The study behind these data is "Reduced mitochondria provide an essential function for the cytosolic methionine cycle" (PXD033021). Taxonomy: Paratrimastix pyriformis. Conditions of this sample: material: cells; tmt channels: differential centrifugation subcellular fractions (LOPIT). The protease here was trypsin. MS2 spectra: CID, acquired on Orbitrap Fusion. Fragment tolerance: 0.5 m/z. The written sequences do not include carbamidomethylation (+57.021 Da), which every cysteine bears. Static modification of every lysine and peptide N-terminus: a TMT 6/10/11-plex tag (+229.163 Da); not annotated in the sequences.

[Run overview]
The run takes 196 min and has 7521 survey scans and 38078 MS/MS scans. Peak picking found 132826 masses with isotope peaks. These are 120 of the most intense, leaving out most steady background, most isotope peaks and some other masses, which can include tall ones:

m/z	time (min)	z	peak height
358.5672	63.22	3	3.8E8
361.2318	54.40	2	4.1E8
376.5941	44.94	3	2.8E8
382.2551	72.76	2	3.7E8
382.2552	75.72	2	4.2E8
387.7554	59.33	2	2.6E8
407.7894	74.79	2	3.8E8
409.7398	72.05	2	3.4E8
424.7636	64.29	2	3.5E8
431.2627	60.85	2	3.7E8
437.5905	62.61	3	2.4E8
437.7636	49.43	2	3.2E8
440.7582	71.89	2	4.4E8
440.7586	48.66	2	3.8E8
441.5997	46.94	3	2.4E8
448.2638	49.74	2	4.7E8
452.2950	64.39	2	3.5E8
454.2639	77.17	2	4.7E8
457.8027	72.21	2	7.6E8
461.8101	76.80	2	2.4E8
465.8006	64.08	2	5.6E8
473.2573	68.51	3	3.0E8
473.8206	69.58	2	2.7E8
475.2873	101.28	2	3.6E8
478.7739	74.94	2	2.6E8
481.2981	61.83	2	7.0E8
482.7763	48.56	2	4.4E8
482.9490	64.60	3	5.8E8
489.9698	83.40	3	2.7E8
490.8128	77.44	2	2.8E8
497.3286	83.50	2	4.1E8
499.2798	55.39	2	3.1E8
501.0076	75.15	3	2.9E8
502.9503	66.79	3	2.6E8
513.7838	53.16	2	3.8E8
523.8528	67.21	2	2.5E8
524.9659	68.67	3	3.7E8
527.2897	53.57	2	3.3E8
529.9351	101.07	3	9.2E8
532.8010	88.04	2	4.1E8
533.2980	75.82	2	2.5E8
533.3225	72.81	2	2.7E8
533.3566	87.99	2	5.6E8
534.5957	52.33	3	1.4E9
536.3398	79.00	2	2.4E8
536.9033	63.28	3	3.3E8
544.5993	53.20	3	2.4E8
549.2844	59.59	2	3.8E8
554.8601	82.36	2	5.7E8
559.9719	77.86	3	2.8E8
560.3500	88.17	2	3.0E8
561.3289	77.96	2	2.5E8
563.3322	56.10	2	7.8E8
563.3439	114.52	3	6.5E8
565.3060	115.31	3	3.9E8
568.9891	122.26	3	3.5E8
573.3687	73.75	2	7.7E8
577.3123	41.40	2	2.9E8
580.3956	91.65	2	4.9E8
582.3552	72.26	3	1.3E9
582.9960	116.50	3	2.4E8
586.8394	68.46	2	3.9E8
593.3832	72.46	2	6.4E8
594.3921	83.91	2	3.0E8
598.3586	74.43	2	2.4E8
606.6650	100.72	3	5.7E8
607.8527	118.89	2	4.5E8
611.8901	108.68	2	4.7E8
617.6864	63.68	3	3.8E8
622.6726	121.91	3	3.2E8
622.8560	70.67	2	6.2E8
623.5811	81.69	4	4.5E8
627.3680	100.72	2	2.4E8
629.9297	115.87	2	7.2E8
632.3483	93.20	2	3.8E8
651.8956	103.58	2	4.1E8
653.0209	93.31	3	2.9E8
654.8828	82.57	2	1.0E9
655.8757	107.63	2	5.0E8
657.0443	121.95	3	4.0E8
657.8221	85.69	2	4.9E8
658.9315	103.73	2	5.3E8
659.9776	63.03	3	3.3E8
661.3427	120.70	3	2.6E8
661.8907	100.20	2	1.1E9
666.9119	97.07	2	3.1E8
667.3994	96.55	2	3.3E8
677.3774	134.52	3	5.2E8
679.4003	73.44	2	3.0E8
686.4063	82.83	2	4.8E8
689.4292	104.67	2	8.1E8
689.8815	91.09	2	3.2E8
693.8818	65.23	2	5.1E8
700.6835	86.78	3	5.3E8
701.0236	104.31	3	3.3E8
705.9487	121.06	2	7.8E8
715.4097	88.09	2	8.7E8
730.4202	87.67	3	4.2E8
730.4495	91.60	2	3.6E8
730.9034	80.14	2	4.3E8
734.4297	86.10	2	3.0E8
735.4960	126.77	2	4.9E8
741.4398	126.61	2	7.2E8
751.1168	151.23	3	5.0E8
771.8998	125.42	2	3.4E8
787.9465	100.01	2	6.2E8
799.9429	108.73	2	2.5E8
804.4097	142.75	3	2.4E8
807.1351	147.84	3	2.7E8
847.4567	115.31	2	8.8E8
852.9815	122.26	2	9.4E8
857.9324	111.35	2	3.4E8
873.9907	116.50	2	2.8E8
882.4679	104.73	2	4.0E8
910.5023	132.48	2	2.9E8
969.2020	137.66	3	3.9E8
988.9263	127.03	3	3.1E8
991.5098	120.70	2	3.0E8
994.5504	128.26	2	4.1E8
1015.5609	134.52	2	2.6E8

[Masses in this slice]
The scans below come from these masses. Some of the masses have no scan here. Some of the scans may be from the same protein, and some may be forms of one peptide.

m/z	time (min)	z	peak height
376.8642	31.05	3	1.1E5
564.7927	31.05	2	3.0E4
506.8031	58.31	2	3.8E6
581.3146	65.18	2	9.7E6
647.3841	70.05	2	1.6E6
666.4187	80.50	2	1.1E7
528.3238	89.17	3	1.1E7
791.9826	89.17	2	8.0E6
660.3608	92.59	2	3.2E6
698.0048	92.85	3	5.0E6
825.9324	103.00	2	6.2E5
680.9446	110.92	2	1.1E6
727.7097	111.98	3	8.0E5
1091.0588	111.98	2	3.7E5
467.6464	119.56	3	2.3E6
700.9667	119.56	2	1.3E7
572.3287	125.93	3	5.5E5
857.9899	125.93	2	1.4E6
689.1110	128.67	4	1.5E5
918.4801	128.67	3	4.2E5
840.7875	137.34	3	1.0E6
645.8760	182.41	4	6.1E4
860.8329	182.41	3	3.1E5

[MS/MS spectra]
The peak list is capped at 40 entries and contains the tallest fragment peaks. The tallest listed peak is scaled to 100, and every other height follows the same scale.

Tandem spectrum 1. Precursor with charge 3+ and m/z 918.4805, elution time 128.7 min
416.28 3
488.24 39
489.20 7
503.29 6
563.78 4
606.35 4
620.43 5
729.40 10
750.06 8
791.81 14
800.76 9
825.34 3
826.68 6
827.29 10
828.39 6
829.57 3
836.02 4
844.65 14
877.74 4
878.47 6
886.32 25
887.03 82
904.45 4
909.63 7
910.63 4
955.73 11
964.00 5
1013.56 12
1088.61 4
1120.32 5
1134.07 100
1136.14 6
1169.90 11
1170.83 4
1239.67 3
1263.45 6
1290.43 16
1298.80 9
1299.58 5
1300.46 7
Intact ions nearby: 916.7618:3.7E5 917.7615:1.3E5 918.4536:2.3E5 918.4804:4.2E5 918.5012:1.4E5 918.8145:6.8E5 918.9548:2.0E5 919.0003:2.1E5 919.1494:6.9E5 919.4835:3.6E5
Matched peaks:
- 1134.07: b17++
- 488.24: y4
- 1290.43: b20++
- 844.65: b5
- 1169.90: y20++
- 955.73: y16++
- 729.40: b4 or b10++
- 489.20: y4 M+1
- 1120.32: y19++
- 1088.61: b7
- 416.28: b1
Best match: WVVDDLMLQQAQLRPQDSPER
Certainty: probable
Source protein: Uncharacterized protein (PAPYR_1760, A0ABQ8USZ1)

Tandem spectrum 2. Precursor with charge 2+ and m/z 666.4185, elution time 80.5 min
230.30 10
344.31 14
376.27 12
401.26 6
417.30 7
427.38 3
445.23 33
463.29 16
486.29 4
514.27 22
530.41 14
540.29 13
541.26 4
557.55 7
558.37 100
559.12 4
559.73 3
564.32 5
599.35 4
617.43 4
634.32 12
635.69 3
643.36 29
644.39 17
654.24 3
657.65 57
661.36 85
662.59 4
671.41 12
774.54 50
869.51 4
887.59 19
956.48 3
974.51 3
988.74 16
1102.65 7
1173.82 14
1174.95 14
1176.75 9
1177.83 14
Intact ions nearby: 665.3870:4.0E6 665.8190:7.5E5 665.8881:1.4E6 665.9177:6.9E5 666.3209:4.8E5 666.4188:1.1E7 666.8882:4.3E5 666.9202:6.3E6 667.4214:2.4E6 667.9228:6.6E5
Matched peaks:
- 558.37: b3
- 661.36: y4
- 657.65: p-H2O++
- 774.54: y5
- 445.23: b2
- 643.36: y4-H2O
- 887.59: y6
- 463.29: y2
- 988.74: y7
- 344.31: b1
- 530.41: a3
- 540.29: b3-H2O
- 671.41: b4
- 376.27: y1
- 417.30: a2
- 564.32: y3
- 869.51: b6
- 427.38: b2-H2O
- 956.48: b7
Best match: NTIIPTSK
Certainty: confident
Source protein: Trafficking protein particle complex subunit 8 (PAPYR_5739, A0ABQ8UJE2)

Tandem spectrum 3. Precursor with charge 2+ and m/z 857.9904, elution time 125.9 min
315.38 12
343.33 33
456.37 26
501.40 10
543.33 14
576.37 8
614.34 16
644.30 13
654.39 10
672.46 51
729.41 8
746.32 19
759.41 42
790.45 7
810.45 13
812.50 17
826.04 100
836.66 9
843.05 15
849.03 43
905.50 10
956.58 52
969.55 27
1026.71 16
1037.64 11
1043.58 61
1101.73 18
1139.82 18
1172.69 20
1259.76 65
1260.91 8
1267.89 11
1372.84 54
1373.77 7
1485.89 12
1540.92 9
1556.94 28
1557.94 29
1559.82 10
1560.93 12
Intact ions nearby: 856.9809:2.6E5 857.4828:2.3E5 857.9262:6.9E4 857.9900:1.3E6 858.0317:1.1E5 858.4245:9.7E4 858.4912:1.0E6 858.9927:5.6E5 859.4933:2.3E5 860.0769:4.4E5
Matched peaks:
- 1259.76: y11
- 1043.58: y9
- 1372.84: y12
- 956.58: y8
- 672.46: b4
- 849.03: p-H2O++
- 759.41: b5
- 343.33: b1
- 969.55: b7
- 456.37: b2
- 1172.69: y10
- 746.32: y6
- 1139.82: b9
- 1026.71: b8
- 543.33: b3
- 644.30: a4
- 315.38: a1
- 1267.89: b10
- 654.39: b4-H2O
- 1540.92: b12
- 576.37: y4
- 729.41: y6-NH3
- 1260.91: y11 M+1
- 1373.77: y12 M+1
Best match: LLSESPIGLQCLR
Certainty: confident
Source protein: Uncharacterized protein (PAPYR_1760, A0ABQ8USZ1)

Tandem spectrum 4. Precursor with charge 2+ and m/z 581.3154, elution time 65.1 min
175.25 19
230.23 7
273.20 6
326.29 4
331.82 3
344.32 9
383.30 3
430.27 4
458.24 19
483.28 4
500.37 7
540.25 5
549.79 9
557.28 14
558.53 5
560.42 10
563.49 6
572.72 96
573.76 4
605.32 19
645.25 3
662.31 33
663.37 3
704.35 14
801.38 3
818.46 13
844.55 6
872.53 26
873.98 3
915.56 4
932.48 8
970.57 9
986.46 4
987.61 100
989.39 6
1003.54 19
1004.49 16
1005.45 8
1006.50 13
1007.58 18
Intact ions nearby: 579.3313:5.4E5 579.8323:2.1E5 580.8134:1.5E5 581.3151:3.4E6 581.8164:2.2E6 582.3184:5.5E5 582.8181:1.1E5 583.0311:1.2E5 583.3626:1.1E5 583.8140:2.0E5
Matched peaks:
- 987.61: b7
- 572.72: p-H2O++
- 662.31: b4
- 872.53: b6
- 175.25: y1
- 605.32: b3
- 458.24: b2
- 704.35: y6
- 557.28: y5
- 818.46: y7
- 970.57: b7-NH3
- 344.32: b1
- 500.37: y4
- 844.55: a6
- 273.20: y2-NH3
- 540.25: y5-NH3
- 483.28: y4-NH3
- 430.27: a2
- 801.38: y7-NH3
- 663.37: b4 M+1
- 645.25: b4-NH3
Best match: NNFGPIDR
Certainty: confident
Source protein: Trafficking protein particle complex subunit 8 (PAPYR_5739, A0ABQ8UJE2)

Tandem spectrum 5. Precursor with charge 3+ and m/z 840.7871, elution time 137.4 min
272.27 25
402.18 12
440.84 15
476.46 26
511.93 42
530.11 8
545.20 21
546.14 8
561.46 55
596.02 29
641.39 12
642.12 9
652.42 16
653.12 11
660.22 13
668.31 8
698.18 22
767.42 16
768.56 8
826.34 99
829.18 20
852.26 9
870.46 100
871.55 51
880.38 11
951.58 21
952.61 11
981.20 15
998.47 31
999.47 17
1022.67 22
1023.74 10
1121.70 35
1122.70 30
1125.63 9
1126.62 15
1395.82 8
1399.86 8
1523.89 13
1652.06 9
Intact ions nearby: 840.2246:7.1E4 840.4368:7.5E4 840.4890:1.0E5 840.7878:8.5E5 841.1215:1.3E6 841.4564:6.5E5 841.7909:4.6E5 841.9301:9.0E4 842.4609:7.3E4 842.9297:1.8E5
Matched peaks:
- 870.46: y8
- 826.34: b13++
- 561.46: b9++
- 871.55: y8 M+1
- 511.93: b8++
- 1121.70: b9
- 998.47: y9
- 1122.70: b9 M+1
- 476.46: b7++
- 272.27: y2
- 698.18: b11++
- 1022.67: b8
- 951.58: b7
- 545.20: y5
- 999.47: y9 M+1
- 767.42: b5
- 440.84: b6++
- 1126.62: y10
- 660.22: y6
- 641.39: b10++
- 880.38: b6
- 952.61: b7 M+1
- 1023.74: b8 M+1
- 668.31: b4
- 768.56: b5 M+1
- 1399.86: y12
- 546.14: y5 M+1
Best match: NPNLVLAAVCLQQPLDGSEPR
Certainty: confident
Source protein: Trafficking protein particle complex subunit 8 (PAPYR_5739, A0ABQ8UJE2)

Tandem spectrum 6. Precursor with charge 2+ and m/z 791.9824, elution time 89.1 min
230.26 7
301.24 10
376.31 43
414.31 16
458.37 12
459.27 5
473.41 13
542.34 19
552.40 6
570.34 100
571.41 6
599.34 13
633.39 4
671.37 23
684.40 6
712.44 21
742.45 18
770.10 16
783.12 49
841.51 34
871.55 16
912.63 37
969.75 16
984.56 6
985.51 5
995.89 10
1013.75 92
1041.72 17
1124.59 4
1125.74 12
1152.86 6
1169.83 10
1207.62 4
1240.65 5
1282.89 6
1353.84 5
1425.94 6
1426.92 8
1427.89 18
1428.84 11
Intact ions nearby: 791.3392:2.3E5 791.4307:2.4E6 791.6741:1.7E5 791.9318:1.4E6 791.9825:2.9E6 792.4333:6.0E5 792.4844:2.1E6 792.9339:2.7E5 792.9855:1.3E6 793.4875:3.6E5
Matched peaks:
- 570.34: y3
- 1013.75: b8
- 783.12: p-H2O++
- 376.31: y1
- 912.63: b7
- 841.51: b6
- 671.37: y4
- 712.44: b5
- 542.34: b3
- 742.45: y5
- 1041.72: y8
- 871.55: y6
- 414.31: b2
- 599.34: b4
- 473.41: y2
- 1169.83: y9
- 301.24: b1
- 684.40: a5
- 552.40: y3-H2O
- 1282.89: y10
- 984.56: y7
- 1152.86: y9-NH3
- 1207.62: b10
Best match: AIQGLEATPPK
Certainty: confident
Source protein: Arp2/3 complex 34 kDa subunit (PAPYR_7674, A0ABQ8UEU1)

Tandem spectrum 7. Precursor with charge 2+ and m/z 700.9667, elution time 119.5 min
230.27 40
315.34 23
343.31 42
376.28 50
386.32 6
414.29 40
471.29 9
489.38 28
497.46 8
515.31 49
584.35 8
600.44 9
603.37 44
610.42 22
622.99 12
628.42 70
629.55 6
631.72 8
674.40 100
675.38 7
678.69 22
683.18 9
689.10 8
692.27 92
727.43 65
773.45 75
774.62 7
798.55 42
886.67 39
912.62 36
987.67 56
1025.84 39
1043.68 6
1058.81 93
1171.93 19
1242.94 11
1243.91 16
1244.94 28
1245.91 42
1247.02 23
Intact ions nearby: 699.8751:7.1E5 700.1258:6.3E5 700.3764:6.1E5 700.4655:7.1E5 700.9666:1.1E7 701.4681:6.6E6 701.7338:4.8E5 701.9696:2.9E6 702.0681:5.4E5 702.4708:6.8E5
Matched peaks:
- 674.40: y4
- 1058.81: y8
- 692.27: p-H2O++
- 773.45: y5
- 628.42: b4
- 727.43: b5
- 987.67: y7
- 376.28: y1
- 515.31: b3
- 603.37: y3
- 798.55: b6
- 343.31: b1
- 414.29: b2
- 886.67: y6
- 912.62: b7
- 489.38: y2
- 315.34: a1
- 610.42: b4-H2O
- 471.29: y2-H2O
- 600.44: a4
- 497.46: b3-H2O
- 774.62: y5 M+1
- 675.38: y4 M+1
- 386.32: a2
- 629.55: b4 M+1
Best match: IATLVANIK
Certainty: confident
Source protein: Arp2/3 complex 34 kDa subunit (PAPYR_7674, A0ABQ8UEU1)

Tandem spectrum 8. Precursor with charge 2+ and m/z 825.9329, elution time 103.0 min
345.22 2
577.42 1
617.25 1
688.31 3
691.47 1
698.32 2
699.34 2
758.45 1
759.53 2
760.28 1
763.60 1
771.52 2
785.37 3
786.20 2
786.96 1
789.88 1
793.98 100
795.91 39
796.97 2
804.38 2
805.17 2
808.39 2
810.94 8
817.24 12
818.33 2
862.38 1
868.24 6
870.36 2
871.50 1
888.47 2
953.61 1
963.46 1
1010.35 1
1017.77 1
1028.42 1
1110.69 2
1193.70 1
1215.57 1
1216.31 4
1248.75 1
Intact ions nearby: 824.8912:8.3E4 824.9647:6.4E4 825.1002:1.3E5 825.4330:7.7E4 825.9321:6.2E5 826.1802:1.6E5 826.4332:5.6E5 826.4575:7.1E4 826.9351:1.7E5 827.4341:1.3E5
Matched peaks:
- 817.24: p-H2O++
- 688.31: b4
- 870.36: b6-H2O
- 759.53: b5
- 871.50: b6-H2O M+1
Best match: DLTEAEM[Oxidation]NILTR
Certainty: probable
Source protein: Trafficking protein particle complex subunit 8 (PAPYR_5739, A0ABQ8UJE2)

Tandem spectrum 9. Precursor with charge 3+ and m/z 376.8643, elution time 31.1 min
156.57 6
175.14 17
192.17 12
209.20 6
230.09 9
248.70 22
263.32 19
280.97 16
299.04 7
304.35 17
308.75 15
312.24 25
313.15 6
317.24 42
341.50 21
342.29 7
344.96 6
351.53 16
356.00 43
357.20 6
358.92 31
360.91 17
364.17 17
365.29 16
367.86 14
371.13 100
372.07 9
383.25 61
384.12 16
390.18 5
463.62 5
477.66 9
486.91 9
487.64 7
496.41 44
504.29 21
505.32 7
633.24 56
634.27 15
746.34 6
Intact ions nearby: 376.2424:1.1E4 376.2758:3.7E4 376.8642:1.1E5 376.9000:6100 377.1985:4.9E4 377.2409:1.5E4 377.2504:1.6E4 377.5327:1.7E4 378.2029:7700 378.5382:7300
Matched peaks:
- 371.13: p-H2O+++
- 383.25: y3
- 633.24: b3
- 496.41: y4
- 317.24: b3++
- 312.24: y2
- 248.70: y4++
- 504.29: b2
- 304.35: y5-H2O++
- 175.14: y1
- 384.12: y3 M+1
- 634.27: b3 M+1
- 192.17: y3++
- 477.66: b6++
- 505.32: b2 M+1
- 746.34: b4
- 156.57: y2++
- 209.20: y5+++
- 390.18: b1
Best match: CNELAHR
Certainty: confident
Source protein: CCDC77 protein (PAPYR_1818, A0ABQ8UTF5)

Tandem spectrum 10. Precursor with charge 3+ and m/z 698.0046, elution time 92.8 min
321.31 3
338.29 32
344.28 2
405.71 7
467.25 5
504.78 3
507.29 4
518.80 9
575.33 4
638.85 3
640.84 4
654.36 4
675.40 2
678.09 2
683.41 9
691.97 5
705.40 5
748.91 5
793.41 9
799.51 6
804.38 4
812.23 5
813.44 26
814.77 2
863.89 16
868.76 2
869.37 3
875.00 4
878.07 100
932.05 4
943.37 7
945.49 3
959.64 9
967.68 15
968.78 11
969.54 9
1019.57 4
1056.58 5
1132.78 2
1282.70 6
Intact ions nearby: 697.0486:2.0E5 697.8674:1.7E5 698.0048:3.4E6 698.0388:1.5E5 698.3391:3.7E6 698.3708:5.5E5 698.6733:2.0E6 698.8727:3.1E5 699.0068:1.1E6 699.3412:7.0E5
Matched peaks:
- 878.07: b12++
- 338.29: y2
- 813.44: b11++
- 959.64: b13++
- 683.41: y5
- 518.80: b6++
- 793.41: y12++
- 943.37: y7
- 1282.70: y10
- 705.40: b9++
- 1056.58: y8
- 467.25: y3
- 748.91: b10++
- 640.84: b8++
- 875.00: y13++
- 507.29: b2
- 575.33: b7++
- 1019.57: b6-NH3
- 654.36: b3
- 321.31: y2-NH3
- 344.28: b1
- 1132.78: b7-NH3
Best match: NYFRPELMESEEYR
Certainty: confident
Source protein: Trafficking protein particle complex subunit 8 (PAPYR_5739, A0ABQ8UJE2)

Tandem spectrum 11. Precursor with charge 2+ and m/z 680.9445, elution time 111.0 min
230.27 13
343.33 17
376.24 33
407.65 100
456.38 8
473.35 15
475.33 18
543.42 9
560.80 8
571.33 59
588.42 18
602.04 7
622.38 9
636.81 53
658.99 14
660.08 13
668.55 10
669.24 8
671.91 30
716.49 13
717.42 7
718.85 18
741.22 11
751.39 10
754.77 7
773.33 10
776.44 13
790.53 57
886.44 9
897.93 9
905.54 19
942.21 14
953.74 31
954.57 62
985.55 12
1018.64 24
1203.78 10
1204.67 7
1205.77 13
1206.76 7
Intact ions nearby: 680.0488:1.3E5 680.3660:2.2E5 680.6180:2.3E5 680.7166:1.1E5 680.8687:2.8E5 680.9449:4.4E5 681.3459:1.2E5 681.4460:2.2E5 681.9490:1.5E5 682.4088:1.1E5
Matched peaks:
- 571.33: b3
- 790.53: y5
- 376.24: y1
- 671.91: p-H2O++
- 1018.64: y7
- 905.54: y6
- 588.42: y3
- 475.33: y2
- 343.33: b1
- 985.55: b7
- 773.33: b5
- 543.42: a3
- 886.44: b6
- 456.38: b2
Best match: LIDTTLVK
Certainty: confident
Source protein: Vam6/Vps39-like protein vacuolar protein sorting-associated protein 39 (PAPYR_5100, A0ABQ8ULC7)

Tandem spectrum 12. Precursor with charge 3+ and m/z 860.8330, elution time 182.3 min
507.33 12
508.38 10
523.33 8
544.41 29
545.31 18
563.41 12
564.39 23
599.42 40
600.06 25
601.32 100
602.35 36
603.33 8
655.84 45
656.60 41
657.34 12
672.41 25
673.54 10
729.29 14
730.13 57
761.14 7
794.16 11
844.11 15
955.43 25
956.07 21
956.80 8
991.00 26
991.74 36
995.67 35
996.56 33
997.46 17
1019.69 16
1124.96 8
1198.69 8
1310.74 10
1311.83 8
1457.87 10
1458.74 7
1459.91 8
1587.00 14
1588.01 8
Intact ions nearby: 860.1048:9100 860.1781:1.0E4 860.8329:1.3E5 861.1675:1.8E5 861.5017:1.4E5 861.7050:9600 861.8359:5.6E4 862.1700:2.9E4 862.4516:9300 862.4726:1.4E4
Matched peaks:
- 601.32: y4
- 655.84: b11++
- 599.42: b10++
- 602.35: y4 M+1
- 995.67: y8
- 544.41: y3
- 991.00: b17++
- 955.43: b16++
- 672.41: y5
- 729.29: b12++
- 507.33: b8++
- 673.54: y5 M+1
- 1457.87: b12
- 1310.74: b11
- 1311.83: b11 M+1
- 1458.74: b12 M+1
Best match: SNADPAEVLALFQPLLAGPAK
Certainty: probable
Source protein: Vam6/Vps39-like protein vacuolar protein sorting-associated protein 39 (PAPYR_5100, A0ABQ8ULC7)

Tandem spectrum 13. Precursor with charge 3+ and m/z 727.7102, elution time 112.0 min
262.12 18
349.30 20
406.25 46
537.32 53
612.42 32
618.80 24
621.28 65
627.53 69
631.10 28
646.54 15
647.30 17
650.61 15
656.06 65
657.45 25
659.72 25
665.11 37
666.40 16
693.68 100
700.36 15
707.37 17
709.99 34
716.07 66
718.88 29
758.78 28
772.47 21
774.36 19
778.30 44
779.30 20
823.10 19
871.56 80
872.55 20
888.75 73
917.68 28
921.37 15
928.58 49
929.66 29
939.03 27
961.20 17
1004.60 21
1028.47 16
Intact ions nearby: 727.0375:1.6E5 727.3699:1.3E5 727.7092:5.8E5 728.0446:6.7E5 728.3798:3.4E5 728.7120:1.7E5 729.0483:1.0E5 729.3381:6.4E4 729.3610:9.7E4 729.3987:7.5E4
Matched peaks:
- 693.68: b11-H2O++
- 871.56: b6
- 888.75: b14++
- 627.53: y11++
- 621.28: b10++
- 656.06: y12++
- 537.32: y5
- 928.58: b7
- 406.25: y4
- 778.30: y7
- 929.66: b7 M+1
- 657.45: b4
- 772.47: b5
- 349.30: y3
- 872.55: b6 M+1
- 779.30: y7 M+1
- 823.10: b13++
- 262.12: y2
- 1028.47: y9
Best match: TVQVDVGPQSYLQMGSSR
Certainty: confident
Source protein: Uncharacterized protein (PAPYR_2963, A0ABQ8UT65)

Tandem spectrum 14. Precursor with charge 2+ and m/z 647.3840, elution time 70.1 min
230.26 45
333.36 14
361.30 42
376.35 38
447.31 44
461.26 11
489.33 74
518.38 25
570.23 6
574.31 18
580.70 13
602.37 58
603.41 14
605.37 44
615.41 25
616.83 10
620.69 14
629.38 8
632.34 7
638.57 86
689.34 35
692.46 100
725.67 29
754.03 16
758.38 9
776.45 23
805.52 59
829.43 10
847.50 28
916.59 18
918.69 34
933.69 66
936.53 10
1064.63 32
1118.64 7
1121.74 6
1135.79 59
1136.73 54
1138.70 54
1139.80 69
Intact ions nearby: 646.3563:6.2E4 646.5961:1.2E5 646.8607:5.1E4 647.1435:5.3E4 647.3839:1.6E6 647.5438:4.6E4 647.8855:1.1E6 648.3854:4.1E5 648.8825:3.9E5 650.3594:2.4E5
Matched peaks:
- 692.46: y5
- 638.57: p-H2O++
- 489.33: b2
- 933.69: y7
- 805.52: y6
- 602.37: b3
- 605.37: y4
- 447.31: y2
- 361.30: b1
- 376.35: y1
- 689.34: b4
- 847.50: b6
- 518.38: y3
- 776.45: b5
- 574.31: a3
- 916.59: y7-NH3
- 333.36: a1
- 603.41: b3 M+1
- 461.26: a2
- 829.43: b6-H2O
- 758.38: b5-H2O
Best match: MQLSSAAK
Certainty: confident
Source protein: Trafficking protein particle complex subunit 8 (PAPYR_5739, A0ABQ8UJE2)

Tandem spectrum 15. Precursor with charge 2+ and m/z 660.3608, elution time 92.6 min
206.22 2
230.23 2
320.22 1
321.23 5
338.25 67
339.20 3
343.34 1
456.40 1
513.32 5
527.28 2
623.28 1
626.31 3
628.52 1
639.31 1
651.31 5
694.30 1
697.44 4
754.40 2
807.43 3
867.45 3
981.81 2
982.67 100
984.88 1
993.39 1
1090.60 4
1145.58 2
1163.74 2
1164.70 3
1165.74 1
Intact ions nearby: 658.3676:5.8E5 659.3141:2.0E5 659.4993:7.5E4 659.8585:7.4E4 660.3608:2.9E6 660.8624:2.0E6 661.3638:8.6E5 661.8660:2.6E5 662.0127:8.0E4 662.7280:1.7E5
Matched peaks:
- 982.67: b8
- 338.25: y2
- 513.32: b3
- 321.23: y2-NH3
- 651.31: p-H2O++
- 697.44: b5
- 807.43: y7
- 867.45: b7
- 626.31: b4
- 1145.58: b9
- 754.40: b6
Best match: PGELAGLDYR
Certainty: confident
Source protein: Arp2/3 complex 34 kDa subunit (PAPYR_7674, A0ABQ8UEU1)

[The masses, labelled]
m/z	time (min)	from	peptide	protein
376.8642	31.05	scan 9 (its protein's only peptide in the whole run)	CNELAHR	CCDC77 protein (A0ABQ8UTF5) (rests on one peptide)
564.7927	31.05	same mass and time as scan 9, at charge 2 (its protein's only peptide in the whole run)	CNELAHR	CCDC77 protein (A0ABQ8UTF5) (rests on one peptide)
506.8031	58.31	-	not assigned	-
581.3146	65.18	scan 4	NNFGPIDR	Trafficking protein particle complex subunit 8 (A0ABQ8UJE2)
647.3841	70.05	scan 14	MQLSSAAK	Trafficking protein particle complex subunit 8 (A0ABQ8UJE2)
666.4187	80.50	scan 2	NTIIPTSK	Trafficking protein particle complex subunit 8 (A0ABQ8UJE2)
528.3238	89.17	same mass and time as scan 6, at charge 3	AIQGLEATPPK	Arp2/3 complex 34 kDa subunit (A0ABQ8UEU1)
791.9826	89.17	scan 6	AIQGLEATPPK	Arp2/3 complex 34 kDa subunit (A0ABQ8UEU1)
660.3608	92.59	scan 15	PGELAGLDYR	Arp2/3 complex 34 kDa subunit (A0ABQ8UEU1)
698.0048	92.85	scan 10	NYFRPELMESEEYR	Trafficking protein particle complex subunit 8 (A0ABQ8UJE2)
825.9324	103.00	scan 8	DLTEAEM[Oxidation]NILTR	Trafficking protein particle complex subunit 8 (A0ABQ8UJE2)
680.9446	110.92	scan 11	LIDTTLVK	Vam6/Vps39-like protein vacuolar protein sorting-associated protein 39 (A0ABQ8ULC7)
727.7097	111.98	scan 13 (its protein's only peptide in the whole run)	TVQVDVGPQSYLQMGSSR	Uncharacterized protein (A0ABQ8UT65) (rests on one peptide)
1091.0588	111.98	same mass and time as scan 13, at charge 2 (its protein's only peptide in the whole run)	TVQVDVGPQSYLQMGSSR	Uncharacterized protein (A0ABQ8UT65) (rests on one peptide)
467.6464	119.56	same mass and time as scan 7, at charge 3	IATLVANIK	Arp2/3 complex 34 kDa subunit (A0ABQ8UEU1)
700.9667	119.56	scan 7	IATLVANIK	Arp2/3 complex 34 kDa subunit (A0ABQ8UEU1)
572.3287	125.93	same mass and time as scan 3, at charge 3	LLSESPIGLQCLR	Uncharacterized protein (A0ABQ8USZ1)
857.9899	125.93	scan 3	LLSESPIGLQCLR	Uncharacterized protein (A0ABQ8USZ1)
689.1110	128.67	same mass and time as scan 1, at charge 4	WVVDDLMLQQAQLRPQDSPER	Uncharacterized protein (A0ABQ8USZ1)
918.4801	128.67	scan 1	WVVDDLMLQQAQLRPQDSPER	Uncharacterized protein (A0ABQ8USZ1)
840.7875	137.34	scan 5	NPNLVLAAVCLQQPLDGSEPR	Trafficking protein particle complex subunit 8 (A0ABQ8UJE2)
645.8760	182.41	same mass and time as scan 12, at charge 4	SNADPAEVLALFQPLLAGPAK	Vam6/Vps39-like protein vacuolar protein sorting-associated protein 39 (A0ABQ8ULC7)
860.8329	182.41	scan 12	SNADPAEVLALFQPLLAGPAK	Vam6/Vps39-like protein vacuolar protein sorting-associated protein 39 (A0ABQ8ULC7)

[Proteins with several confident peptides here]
- Scans 1 and 3: 2 peptides of Uncharacterized protein (PAPYR_1760, A0ABQ8USZ1). These scans cover residues 487-507 and 1707-1719 of its 2083 residues.
- Scans 2, 4, 5, 8, 10 and 14: 6 peptides of Trafficking protein particle complex subunit 8 (PAPYR_5739, A0ABQ8UJE2). These scans cover residues 1-8, 128-139, 148-168, 273-286 and 298-313 of its 1241 residues.
- Scans 6, 7 and 15: 3 peptides of Arp2/3 complex 34 kDa subunit (PAPYR_7674, A0ABQ8UEU1). These scans cover residues 72-80, 91-101 and 171-180 of its 267 residues.
- Scans 11 and 12: 2 peptides of Vam6/Vps39-like protein vacuolar protein sorting-associated protein 39 (PAPYR_5100, A0ABQ8ULC7). These scans cover residues 464-484 and 701-708 of its 1445 residues.